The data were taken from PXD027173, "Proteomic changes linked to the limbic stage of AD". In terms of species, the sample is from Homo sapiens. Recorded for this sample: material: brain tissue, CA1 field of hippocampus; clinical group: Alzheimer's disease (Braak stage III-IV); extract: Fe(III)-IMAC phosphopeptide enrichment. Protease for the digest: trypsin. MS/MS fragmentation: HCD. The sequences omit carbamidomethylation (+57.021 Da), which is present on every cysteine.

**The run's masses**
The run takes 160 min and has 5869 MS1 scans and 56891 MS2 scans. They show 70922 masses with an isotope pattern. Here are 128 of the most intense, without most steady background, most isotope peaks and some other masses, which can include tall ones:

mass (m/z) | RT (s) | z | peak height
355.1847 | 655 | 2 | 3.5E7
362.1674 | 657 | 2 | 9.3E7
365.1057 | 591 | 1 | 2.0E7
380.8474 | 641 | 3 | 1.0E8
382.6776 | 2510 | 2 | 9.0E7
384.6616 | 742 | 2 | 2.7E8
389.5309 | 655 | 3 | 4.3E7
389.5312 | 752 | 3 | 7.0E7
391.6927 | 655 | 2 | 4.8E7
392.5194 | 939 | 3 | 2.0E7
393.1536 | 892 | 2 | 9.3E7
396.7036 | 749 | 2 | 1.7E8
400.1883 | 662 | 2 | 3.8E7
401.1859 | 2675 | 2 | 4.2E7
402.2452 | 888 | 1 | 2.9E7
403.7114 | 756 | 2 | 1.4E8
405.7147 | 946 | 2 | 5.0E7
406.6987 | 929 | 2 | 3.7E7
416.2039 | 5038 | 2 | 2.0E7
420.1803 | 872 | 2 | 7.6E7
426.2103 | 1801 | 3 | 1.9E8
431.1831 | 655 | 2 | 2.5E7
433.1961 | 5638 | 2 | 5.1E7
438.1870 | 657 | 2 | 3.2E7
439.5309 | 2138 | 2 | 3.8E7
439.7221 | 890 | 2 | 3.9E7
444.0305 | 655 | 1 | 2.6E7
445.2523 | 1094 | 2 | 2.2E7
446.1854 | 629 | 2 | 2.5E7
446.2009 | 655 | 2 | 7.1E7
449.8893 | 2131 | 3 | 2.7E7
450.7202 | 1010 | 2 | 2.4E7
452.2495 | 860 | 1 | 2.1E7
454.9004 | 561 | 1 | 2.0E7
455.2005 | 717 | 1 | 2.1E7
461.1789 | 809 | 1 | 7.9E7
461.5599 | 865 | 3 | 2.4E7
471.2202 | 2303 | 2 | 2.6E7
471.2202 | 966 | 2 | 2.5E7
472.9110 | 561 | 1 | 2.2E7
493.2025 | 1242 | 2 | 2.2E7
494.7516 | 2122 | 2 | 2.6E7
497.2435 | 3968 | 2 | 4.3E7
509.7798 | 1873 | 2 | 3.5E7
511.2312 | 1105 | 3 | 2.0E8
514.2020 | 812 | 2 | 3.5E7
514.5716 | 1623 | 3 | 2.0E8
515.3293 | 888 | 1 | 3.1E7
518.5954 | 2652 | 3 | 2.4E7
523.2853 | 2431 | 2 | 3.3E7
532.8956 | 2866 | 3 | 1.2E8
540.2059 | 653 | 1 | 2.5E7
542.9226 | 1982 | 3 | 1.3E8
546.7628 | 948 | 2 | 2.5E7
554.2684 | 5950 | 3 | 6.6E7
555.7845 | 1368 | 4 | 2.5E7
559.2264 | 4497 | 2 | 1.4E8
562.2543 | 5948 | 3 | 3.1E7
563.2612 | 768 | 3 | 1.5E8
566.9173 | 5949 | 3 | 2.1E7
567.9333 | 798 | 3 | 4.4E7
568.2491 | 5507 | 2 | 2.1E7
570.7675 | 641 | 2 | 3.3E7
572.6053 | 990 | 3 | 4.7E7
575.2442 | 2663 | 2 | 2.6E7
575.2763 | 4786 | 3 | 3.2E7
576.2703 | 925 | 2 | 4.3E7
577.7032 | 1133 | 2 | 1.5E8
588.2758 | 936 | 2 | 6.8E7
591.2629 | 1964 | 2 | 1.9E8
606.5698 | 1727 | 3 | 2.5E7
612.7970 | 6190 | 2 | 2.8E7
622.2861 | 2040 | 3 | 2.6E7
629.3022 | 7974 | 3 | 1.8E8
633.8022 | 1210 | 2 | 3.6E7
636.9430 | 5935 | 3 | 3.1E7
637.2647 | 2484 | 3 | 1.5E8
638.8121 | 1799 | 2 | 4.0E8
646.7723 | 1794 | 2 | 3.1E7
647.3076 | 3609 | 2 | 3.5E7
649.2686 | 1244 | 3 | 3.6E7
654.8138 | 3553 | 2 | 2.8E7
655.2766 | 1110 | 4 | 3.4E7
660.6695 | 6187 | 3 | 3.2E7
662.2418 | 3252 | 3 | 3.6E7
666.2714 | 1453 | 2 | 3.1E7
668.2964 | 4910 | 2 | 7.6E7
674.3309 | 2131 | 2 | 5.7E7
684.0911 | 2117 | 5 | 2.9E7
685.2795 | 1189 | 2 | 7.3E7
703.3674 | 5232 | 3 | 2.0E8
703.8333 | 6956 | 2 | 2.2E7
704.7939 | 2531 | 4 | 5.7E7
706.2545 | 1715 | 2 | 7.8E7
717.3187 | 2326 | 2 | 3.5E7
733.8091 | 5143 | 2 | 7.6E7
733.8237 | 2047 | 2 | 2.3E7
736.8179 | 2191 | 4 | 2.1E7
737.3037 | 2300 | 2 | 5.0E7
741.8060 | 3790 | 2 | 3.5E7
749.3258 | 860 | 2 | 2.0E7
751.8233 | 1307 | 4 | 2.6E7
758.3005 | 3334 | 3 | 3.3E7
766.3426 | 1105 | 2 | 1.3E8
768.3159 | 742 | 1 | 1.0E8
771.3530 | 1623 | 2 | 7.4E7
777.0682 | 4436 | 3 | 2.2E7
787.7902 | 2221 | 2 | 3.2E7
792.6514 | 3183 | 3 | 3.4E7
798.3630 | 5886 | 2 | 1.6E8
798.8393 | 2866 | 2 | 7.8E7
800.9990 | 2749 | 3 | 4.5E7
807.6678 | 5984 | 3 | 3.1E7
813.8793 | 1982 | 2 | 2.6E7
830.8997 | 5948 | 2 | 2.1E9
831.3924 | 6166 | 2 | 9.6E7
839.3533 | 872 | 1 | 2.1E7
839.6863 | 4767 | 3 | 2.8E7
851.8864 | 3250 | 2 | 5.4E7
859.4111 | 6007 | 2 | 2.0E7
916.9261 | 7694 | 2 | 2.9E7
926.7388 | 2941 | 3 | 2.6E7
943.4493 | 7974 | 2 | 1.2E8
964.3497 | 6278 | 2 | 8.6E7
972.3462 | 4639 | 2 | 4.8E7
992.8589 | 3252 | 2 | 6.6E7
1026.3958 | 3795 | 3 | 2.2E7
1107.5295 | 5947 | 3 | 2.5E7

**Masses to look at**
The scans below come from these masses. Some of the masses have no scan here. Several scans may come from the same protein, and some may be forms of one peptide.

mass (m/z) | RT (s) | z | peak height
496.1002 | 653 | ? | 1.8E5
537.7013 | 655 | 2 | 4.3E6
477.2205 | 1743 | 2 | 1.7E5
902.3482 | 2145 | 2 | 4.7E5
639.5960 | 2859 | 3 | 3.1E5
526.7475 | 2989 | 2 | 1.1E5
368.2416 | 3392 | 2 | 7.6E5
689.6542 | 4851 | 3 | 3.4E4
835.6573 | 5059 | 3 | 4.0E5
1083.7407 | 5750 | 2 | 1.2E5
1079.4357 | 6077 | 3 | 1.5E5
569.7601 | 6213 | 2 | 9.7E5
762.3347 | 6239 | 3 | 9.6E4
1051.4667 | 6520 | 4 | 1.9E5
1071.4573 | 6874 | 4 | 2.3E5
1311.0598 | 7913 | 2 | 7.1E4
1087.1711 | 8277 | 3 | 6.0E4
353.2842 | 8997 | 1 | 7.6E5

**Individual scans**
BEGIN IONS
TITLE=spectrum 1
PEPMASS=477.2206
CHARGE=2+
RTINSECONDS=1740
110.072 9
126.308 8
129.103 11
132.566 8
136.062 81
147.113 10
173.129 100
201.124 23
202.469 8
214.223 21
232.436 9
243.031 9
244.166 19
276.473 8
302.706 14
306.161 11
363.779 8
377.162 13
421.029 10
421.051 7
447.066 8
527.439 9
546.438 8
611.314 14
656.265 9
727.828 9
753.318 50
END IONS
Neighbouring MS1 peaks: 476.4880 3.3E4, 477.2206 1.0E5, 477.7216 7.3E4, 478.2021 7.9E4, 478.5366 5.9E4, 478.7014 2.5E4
Top hit: SLPGSTS(ph)PK
Estimated confidence: 0.60
Other possibilities: SLPGS(ph)TSPK (prob. 0.25); SLPGST(ph)SPK (prob. 0.10)
Same sequence; the site is what is uncertain.
Peaks accounted for (top candidate):
  173.129 a_2
  753.318 y_7
  201.124 b_2
  244.166 y_2
  377.162 y_7++
  129.103 y_1-H2O
  147.113 y_1
  656.265 y_6

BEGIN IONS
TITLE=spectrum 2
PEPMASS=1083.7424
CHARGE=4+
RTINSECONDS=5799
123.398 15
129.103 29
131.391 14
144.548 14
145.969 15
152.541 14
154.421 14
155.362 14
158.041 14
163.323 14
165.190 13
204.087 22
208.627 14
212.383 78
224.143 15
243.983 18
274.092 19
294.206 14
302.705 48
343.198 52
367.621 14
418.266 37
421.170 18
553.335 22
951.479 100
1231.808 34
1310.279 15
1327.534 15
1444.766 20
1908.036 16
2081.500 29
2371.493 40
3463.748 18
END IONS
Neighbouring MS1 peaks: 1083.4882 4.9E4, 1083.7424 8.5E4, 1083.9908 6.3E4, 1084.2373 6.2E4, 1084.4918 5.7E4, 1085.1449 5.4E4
Top hit: KDVPLGPEDPKEEDGSFDYS(ph)DEDNKPLQGSQTSLDGTIK selected as M+1
Estimated confidence: 0.20
Other possibilities: KDVPLGPEDPKEEDGS(ph)FDYSDEDNKPLQGSQTSLDGTIK selected as M+1 (prob. 0.15); KDVPLGPEDPKEEDGSFDY(ph)SDEDNKPLQGSQTSLDGTIK selected as M+1 (prob. 0.10); KDVPLGPEDPKEEDGSFDYSDEDNKPLQGSQTS(ph)LDGTIK selected as M+1 (prob. 0.05)
Same sequence; the site is what is uncertain.
Peaks accounted for (top candidate):
  951.479 b_9
  343.198 b_3
  418.266 y_4
  129.103 y_1-H2O
  553.335 b_5
  1444.766 y_14

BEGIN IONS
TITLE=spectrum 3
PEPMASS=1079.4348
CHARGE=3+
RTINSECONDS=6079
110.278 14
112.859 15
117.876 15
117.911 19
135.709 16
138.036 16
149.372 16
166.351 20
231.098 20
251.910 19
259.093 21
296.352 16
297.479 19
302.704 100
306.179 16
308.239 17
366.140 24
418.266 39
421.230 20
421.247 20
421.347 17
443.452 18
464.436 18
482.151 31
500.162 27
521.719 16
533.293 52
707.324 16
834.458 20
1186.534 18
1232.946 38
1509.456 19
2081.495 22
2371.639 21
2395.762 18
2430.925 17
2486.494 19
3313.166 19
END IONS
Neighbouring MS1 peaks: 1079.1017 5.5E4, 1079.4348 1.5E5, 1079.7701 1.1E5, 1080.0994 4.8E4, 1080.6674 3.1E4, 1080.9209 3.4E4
Top hit: EEDGSFDYS(ph)DEDNKPLQGS(ph)QTSLDGTIK selected as M+1
Estimated confidence: 0.25
Other possibilities: EEDGS(ph)FDYSDEDNKPLQGS(ph)QTSLDGTIK selected as M+1 (prob. 0.20); EEDGSFDY(ph)SDEDNKPLQGS(ph)QTSLDGTIK selected as M+1 (prob. 0.10)
Same sequence; the site is what is uncertain.
Peaks accounted for (top candidate):
  533.293 y_5
  418.266 y_4
  500.162 b_5-H2O
  259.093 b_2
  834.458 y_8
  231.098 a_2
  1186.534 y_11

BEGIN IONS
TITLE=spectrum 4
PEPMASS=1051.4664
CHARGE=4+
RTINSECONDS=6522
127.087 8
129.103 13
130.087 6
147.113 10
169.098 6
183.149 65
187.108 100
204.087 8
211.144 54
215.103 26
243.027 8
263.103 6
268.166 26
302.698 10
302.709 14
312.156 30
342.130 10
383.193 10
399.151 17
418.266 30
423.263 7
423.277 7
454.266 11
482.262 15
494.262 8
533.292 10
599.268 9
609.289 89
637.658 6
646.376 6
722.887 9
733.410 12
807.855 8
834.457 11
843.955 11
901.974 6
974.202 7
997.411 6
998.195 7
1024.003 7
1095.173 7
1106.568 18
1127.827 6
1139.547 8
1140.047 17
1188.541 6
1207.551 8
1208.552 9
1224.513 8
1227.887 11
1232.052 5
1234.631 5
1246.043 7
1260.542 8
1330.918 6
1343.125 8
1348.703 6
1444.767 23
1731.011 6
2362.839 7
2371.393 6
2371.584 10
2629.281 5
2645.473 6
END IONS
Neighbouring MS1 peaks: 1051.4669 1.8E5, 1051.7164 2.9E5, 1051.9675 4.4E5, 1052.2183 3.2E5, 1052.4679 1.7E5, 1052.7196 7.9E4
Top hit: DVPLGPEDPKEEDGSFDYS(ph)DEDNKPLQGSQTSLDGTIK
Estimated confidence: 0.75
Other possibilities: DVPLGPEDPKEEDGSFDY(ph)SDEDNKPLQGSQTSLDGTIK (prob. 0.15)
Same sequence; the site is what is uncertain.
Peaks accounted for (top candidate):
  187.108 a_2
  609.289 int. PLGPED
  312.156 b_3
  418.266 y_4
  268.166 int. PLG
  215.103 b_2
  1444.767 y_14
  1106.568 y_11
  1140.047 y_21-H3PO4++ iso1
  399.151 int. GPED
  482.262 b_5
  129.103 y_1-H2O
  733.410 y_7
  834.457 y_8
  454.266 a_5
  843.955 y_16++
  147.113 y_1
  533.292 y_5
  342.130 int. PED
  599.268 int. PKEED
  722.887 y_14++
  494.262 int. PLGPE
  1139.547 y_21-H3PO4++
  1246.043 y_22++
  646.376 y_6
  130.087 y_1-NH3
  1188.541 y_21++
  1234.631 y_12

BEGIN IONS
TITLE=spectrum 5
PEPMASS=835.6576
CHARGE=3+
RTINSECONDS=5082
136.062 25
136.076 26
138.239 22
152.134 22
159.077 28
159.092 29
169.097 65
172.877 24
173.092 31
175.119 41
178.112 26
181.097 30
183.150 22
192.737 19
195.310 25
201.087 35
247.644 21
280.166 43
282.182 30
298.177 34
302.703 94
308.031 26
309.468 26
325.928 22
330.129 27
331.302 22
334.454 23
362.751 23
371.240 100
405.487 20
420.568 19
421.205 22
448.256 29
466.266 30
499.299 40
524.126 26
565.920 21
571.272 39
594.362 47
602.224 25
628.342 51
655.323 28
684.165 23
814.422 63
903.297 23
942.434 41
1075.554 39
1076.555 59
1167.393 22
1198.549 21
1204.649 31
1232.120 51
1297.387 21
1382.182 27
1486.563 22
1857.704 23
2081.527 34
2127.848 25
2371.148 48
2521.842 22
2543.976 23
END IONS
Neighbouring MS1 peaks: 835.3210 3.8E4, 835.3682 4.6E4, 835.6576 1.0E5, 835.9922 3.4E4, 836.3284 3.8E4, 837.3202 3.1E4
Top hit: SADCSVQTDDEDS(ph)AEWEQPVR selected as M+1
Estimated confidence: 0.80
Other possibilities: SADCS(ph)VQTDDEDSAEWEQPVR selected as M+1 (prob. 0.05)
Same sequence; the site is what is uncertain.
Peaks accounted for (top candidate):
  371.240 y_3
  814.422 y_6
  628.342 y_5
  175.119 y_1
  499.299 y_4
  159.092 Imm-W
  159.077 b_2
  602.224 b_6-H2O
  1198.549 y_10-H3PO4

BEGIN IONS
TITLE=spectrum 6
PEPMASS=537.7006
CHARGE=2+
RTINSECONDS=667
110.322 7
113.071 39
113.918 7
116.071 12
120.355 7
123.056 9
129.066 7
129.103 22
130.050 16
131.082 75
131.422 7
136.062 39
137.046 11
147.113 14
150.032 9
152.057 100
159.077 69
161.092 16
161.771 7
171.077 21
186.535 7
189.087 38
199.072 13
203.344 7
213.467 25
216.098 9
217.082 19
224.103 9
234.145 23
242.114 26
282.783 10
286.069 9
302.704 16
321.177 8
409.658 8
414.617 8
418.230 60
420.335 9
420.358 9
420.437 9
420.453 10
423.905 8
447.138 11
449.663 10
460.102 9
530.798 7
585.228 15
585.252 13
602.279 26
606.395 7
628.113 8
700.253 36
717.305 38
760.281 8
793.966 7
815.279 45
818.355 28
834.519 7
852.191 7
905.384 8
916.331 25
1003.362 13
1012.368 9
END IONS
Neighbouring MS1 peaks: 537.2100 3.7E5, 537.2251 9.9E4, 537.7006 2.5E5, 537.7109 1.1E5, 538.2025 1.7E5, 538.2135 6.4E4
Top hit: ASTDDS(ph)AAEK
Estimated confidence: 0.99
Other possibilities: none
Peaks accounted for:
  131.082 a_2
  159.077 b_2
  418.230 y_4
  815.279 y_7
  717.305 y_7-H3PO4
  189.087 int. ST
  700.253 y_6
  818.355 y_8-H3PO4
  242.114 b_3-H2O
  602.279 y_6-H3PO4
  916.331 y_8
  129.103 y_1-H2O
  171.077 int. ST-H2O
  217.082 int. TD
  161.092 int. ST-CO
  585.228 y_5
  147.113 y_1
  199.072 int. TD-H2O
  1003.362 y_9
  449.663 y_8-H2O++
  905.384 y_9-H3PO4

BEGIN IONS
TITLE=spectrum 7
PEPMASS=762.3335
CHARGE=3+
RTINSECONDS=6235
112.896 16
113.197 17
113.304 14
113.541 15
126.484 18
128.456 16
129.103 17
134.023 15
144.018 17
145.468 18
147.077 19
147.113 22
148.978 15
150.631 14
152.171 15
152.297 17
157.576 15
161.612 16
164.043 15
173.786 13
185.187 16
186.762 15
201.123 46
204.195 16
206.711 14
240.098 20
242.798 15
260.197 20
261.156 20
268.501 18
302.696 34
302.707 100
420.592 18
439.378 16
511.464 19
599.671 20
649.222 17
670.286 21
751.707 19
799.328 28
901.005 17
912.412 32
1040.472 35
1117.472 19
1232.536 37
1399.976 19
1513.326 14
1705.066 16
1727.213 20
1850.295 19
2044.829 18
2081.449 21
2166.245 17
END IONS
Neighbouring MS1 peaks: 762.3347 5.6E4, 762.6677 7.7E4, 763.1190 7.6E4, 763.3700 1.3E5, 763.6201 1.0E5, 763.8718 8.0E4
Top hit: SSSS(ph)PQHLNVQQLEDMYNK
Estimated confidence: 0.55
Other possibilities: SSS(ph)SPQHLNVQQLEDMYNK (prob. 0.15); S(ph)SSSPQHLNVQQLEDMYNK (prob. 0.10); SS(ph)SSPQHLNVQQLEDMYNK (prob. 0.10)
Same sequence; the site is what is uncertain.
Peaks accounted for (top candidate):
  1040.472 y_8
  912.412 y_7
  799.328 y_6
  147.113 y_1
  670.286 y_5
  261.156 y_2
  147.077 a_2
  1117.472 b_10
  129.103 y_1-H2O

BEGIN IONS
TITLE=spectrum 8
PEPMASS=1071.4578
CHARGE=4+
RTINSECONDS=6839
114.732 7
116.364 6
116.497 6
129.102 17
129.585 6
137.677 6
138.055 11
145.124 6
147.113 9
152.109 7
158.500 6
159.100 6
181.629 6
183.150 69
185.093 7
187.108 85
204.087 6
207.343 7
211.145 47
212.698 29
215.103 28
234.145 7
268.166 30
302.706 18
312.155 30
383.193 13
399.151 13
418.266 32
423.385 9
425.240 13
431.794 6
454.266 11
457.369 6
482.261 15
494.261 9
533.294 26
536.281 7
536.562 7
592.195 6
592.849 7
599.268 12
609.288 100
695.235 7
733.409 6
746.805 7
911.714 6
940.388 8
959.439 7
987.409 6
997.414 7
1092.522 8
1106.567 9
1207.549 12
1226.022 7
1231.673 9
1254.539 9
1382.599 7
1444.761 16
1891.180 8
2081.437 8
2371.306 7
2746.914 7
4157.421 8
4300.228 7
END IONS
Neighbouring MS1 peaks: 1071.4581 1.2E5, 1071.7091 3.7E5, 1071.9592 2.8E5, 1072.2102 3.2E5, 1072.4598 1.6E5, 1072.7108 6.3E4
Top hit: DVPLGPEDPKEEDGS(ph)FDYS(ph)DEDNKPLQGSQTSLDGTIK
Estimated confidence: 0.55
Other possibilities: DVPLGPEDPKEEDGS(ph)FDY(ph)SDEDNKPLQGSQTSLDGTIK (prob. 0.15); DVPLGPEDPKEEDGSFDY(ph)S(ph)DEDNKPLQGSQTSLDGTIK (prob. 0.15)
Same sequence; the site is what is uncertain.
Peaks accounted for (top candidate):
  609.288 int. PLGPED
  187.108 a_2
  418.266 y_4
  268.166 int. PLG
  312.155 b_3
  215.103 b_2
  533.294 y_5
  129.102 y_1-H2O
  1444.761 y_14
  482.261 b_5
  425.240 b_4
  399.151 int. GPED
  599.268 int. PKEED
  454.266 a_5
  494.261 int. PLGPE
  1106.567 y_11
  147.113 y_1
  1382.599 y_25-H3PO4++
  733.409 y_7

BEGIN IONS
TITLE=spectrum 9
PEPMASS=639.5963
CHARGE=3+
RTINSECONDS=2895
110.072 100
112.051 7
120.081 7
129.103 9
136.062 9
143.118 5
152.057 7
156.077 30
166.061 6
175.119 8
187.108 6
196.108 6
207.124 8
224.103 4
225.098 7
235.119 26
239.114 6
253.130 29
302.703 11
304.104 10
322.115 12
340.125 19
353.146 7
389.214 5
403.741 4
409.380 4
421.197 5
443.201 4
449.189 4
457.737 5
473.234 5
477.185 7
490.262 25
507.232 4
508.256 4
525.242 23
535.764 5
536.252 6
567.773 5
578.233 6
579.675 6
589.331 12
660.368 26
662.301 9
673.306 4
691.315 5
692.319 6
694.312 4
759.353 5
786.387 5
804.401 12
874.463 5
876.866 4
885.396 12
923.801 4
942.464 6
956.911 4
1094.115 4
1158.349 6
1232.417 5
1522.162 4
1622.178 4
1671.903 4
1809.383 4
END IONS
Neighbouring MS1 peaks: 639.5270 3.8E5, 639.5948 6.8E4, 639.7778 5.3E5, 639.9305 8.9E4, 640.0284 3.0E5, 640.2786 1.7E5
Top hit: TAKDS(ph)DDDDDVAVTVDR
Estimated confidence: 0.60
Other possibilities: T(ph)AKDSDDDDDVAVTVDR (prob. 0.25)
Same sequence; the site is what is uncertain.
Peaks accounted for (top candidate):
  660.368 y_6
  490.262 y_4
  589.331 y_5
  175.119 y_1
  579.675 b_10++
  1158.349 b_10
  389.214 y_3
  874.463 y_8
  473.234 y_4-NH3

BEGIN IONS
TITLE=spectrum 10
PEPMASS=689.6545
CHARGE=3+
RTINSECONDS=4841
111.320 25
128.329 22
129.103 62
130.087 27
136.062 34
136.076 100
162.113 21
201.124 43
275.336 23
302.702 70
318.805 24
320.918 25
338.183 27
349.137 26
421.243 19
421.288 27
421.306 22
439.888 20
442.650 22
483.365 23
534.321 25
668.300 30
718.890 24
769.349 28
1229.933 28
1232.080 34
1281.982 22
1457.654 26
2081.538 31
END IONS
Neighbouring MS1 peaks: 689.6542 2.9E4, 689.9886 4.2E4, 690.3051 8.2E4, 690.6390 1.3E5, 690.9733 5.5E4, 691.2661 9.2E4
Top hit: KFVEVMSEYNATQSDYR
Estimated confidence: 0.60
Other possibilities: none
Peaks accounted for:
  136.076 Imm-Y
  668.300 y_5
  769.349 y_6
  338.183 y_2

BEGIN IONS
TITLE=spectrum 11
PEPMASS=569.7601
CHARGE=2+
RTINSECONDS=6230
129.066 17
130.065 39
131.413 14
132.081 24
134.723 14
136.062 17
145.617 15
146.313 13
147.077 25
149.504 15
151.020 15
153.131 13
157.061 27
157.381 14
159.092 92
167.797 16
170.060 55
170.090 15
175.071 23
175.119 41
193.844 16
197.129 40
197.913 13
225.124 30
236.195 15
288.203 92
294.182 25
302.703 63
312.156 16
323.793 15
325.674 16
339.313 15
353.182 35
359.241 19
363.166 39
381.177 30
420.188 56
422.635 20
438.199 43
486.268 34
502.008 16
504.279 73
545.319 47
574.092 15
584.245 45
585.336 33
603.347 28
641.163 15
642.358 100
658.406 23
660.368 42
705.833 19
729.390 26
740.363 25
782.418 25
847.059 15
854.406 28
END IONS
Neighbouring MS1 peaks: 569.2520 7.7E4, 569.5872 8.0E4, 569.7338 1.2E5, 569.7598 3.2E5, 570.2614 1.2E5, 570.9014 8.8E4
Top hit: (pyro)-QLSS(ph)GVSEIR
Estimated confidence: 0.95
Other possibilities: none
Peaks accounted for:
  642.358 y_6-H2O
  288.203 y_2
  504.279 y_4
  438.199 b_5-H3PO4
  660.368 y_6
  175.119 y_1
  197.129 a_2
  486.268 y_4-H2O
  585.336 y_5-H2O
  381.177 b_4-H3PO4
  225.124 b_2
  603.347 y_5
  729.390 y_7-H3PO4
  312.156 b_3

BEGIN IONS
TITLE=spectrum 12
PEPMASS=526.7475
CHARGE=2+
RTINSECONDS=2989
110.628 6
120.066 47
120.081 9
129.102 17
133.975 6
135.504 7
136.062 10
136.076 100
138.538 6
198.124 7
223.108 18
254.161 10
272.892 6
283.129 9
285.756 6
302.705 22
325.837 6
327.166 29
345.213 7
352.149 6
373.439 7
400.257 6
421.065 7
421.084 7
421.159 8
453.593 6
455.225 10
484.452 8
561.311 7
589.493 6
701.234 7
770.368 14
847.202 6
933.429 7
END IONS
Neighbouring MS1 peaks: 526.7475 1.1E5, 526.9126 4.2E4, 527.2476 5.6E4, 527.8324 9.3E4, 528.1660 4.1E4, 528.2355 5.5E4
Top hit: no reliable match

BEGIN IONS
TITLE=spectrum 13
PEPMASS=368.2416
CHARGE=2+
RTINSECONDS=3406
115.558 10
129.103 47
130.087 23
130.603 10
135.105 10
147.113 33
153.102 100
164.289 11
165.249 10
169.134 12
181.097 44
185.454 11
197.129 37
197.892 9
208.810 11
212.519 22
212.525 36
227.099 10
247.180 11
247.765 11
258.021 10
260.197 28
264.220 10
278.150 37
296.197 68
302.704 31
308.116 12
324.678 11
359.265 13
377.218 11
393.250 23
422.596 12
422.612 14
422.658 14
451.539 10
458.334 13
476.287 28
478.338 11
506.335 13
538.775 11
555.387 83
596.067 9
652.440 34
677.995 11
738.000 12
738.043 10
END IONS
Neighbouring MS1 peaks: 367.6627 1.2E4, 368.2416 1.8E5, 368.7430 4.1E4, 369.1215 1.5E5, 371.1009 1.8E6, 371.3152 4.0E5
Top hit: T(-h2o)PPVVIK
Estimated confidence: 0.90
Other possibilities: none
Peaks accounted for:
  153.102 a_2
  555.387 y_5
  296.197 int. PVV
  129.103 y_1-H2O
  181.097 b_2
  197.129 int. PV
  278.150 b_3
  652.440 y_6
  147.113 y_1
  260.197 y_2
  476.287 b_5
  393.250 int. PPVV
  130.087 y_1-NH3
  506.335 int. PPVVI
  359.265 y_3
  458.334 y_4
  169.134 int. PV-CO
  377.218 b_4

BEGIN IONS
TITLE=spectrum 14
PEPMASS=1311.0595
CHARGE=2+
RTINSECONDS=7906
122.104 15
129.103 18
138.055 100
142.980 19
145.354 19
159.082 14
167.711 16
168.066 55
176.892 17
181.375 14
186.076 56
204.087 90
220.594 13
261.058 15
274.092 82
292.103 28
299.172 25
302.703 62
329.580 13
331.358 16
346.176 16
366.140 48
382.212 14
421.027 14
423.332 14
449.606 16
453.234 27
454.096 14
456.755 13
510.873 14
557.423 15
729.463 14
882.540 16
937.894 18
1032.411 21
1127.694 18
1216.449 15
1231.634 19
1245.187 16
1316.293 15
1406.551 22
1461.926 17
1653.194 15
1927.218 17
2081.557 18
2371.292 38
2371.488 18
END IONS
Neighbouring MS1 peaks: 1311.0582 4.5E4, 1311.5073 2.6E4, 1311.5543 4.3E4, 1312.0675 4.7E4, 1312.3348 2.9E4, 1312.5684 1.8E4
Top hit: DKEETEGNESSEATS(ph)PVNAIYSLA
Estimated confidence: 0.55
Other possibilities: none
Peaks accounted for:
  453.234 y_4
  1406.551 b_13
  1032.411 b_9

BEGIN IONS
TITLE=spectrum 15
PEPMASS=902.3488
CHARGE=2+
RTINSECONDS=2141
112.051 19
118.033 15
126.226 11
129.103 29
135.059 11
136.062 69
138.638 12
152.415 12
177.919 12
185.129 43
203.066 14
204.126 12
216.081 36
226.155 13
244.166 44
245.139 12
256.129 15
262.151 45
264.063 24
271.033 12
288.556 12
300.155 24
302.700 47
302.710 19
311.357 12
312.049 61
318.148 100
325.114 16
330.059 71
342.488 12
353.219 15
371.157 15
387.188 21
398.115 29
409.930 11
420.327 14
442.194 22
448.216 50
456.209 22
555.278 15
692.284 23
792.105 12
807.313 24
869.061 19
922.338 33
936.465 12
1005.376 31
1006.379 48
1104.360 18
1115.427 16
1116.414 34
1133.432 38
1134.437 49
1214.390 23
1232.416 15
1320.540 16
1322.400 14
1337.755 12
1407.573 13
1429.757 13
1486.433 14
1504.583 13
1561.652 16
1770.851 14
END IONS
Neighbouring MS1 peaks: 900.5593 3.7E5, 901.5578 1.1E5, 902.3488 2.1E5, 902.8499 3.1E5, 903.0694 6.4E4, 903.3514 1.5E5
Top hit: IADSSVQT(ph)DDEDGESR
Estimated confidence: 0.98
Other possibilities: none
Peaks accounted for:
  448.216 y_4
  1134.437 y_10-H3PO4 iso1
  262.151 y_2
  185.129 b_2
  1133.432 y_10-H3PO4
  922.338 y_8
  1005.376 y_9-H3PO4
  807.313 y_7
  300.155 b_3
  1214.390 y_10-NH3
  692.284 y_6
  456.209 b_5-H2O
  387.188 b_4
  555.278 b_6-H2O

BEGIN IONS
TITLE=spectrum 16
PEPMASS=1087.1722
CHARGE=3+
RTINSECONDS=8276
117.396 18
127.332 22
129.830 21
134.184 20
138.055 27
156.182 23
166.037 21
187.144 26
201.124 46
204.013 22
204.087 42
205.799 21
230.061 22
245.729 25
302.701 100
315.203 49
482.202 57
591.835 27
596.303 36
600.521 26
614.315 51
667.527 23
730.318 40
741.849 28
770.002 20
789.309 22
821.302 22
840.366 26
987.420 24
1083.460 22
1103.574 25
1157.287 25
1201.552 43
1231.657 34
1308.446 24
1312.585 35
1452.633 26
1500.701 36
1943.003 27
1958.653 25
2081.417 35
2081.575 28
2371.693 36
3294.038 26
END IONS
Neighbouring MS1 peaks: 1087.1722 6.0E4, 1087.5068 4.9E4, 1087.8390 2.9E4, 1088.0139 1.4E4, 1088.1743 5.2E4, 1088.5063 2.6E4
Top hit: SLVQDAPLSDCTETIEGLELTEQTFS(ph)PAK
Estimated confidence: 0.90
Other possibilities: none
Peaks accounted for:
  482.202 y_4
  614.315 b_6
  315.203 y_3
  201.124 b_2
  1201.552 y_10
  730.318 y_6
  596.303 b_6-H2O
  1500.701 y_13
  1312.585 y_11-H2O
  741.849 y_13-H2O++
  840.366 y_7-H2O
  1103.574 y_10-H3PO4
  987.420 y_8

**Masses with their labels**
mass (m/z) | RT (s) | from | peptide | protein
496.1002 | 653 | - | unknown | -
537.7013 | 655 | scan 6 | ASTDDS(ph)AAEK | PLXDC2
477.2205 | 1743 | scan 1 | SLPGSTS(ph)PK (site uncertain) | KCNB1
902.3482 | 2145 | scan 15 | IADSSVQT(ph)DDEDGESR | BSN
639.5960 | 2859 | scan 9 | TAKDS(ph)DDDDDVAVTVDR (site uncertain) | STX1A
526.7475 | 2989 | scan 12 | unknown | -
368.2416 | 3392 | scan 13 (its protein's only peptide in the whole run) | T(-h2o)PPVVIK | SYAP1 (rests on one peptide)
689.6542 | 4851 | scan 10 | KFVEVMSEYNATQSDYR (uncertain) | STX1A, if the peptide is right
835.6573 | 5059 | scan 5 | SADCSVQTDDEDS(ph)AEWEQPVR selected as M+1 (site uncertain) | BSN
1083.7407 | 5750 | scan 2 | KDVPLGPEDPKEEDGSFDYS(ph)DEDNKPLQGSQTSLDGTIK selected as M+1 (only a guess) | NFASC, if the peptide is right
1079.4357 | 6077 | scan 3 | EEDGSFDYS(ph)DEDNKPLQGS(ph)QTSLDGTIK selected as M+1 (only a guess) | NFASC, if the peptide is right
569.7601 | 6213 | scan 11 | (pyro)-QLSS(ph)GVSEIR | HSPB1
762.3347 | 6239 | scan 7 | SSSS(ph)PQHLNVQQLEDMYNK (site uncertain) | KCNB1
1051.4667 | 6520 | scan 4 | DVPLGPEDPKEEDGSFDYS(ph)DEDNKPLQGSQTSLDGTIK (site uncertain) | NFASC
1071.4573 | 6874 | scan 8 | DVPLGPEDPKEEDGS(ph)FDYS(ph)DEDNKPLQGSQTSLDGTIK (site uncertain) | NFASC
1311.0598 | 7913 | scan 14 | DKEETEGNESSEATS(ph)PVNAIYSLA (uncertain) | NFASC, if the peptide is right
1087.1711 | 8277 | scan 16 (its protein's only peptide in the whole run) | SLVQDAPLSDCTETIEGLELTEQTFS(ph)PAK | ADD1 (rests on one peptide)
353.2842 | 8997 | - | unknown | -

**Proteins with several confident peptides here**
- Scans 1 and 7: 2 peptides of Potassium voltage-gated channel subfamily B member 1 (KCNB1, Q14721). These scans cover residues 517-535 and 777-785 of its 858 residues.
- Scans 5 and 15: 2 peptides of Protein bassoon (BSN, Q9UPA5). These scans cover residues 2580-2595 and 2607-2627 of its 3926 residues.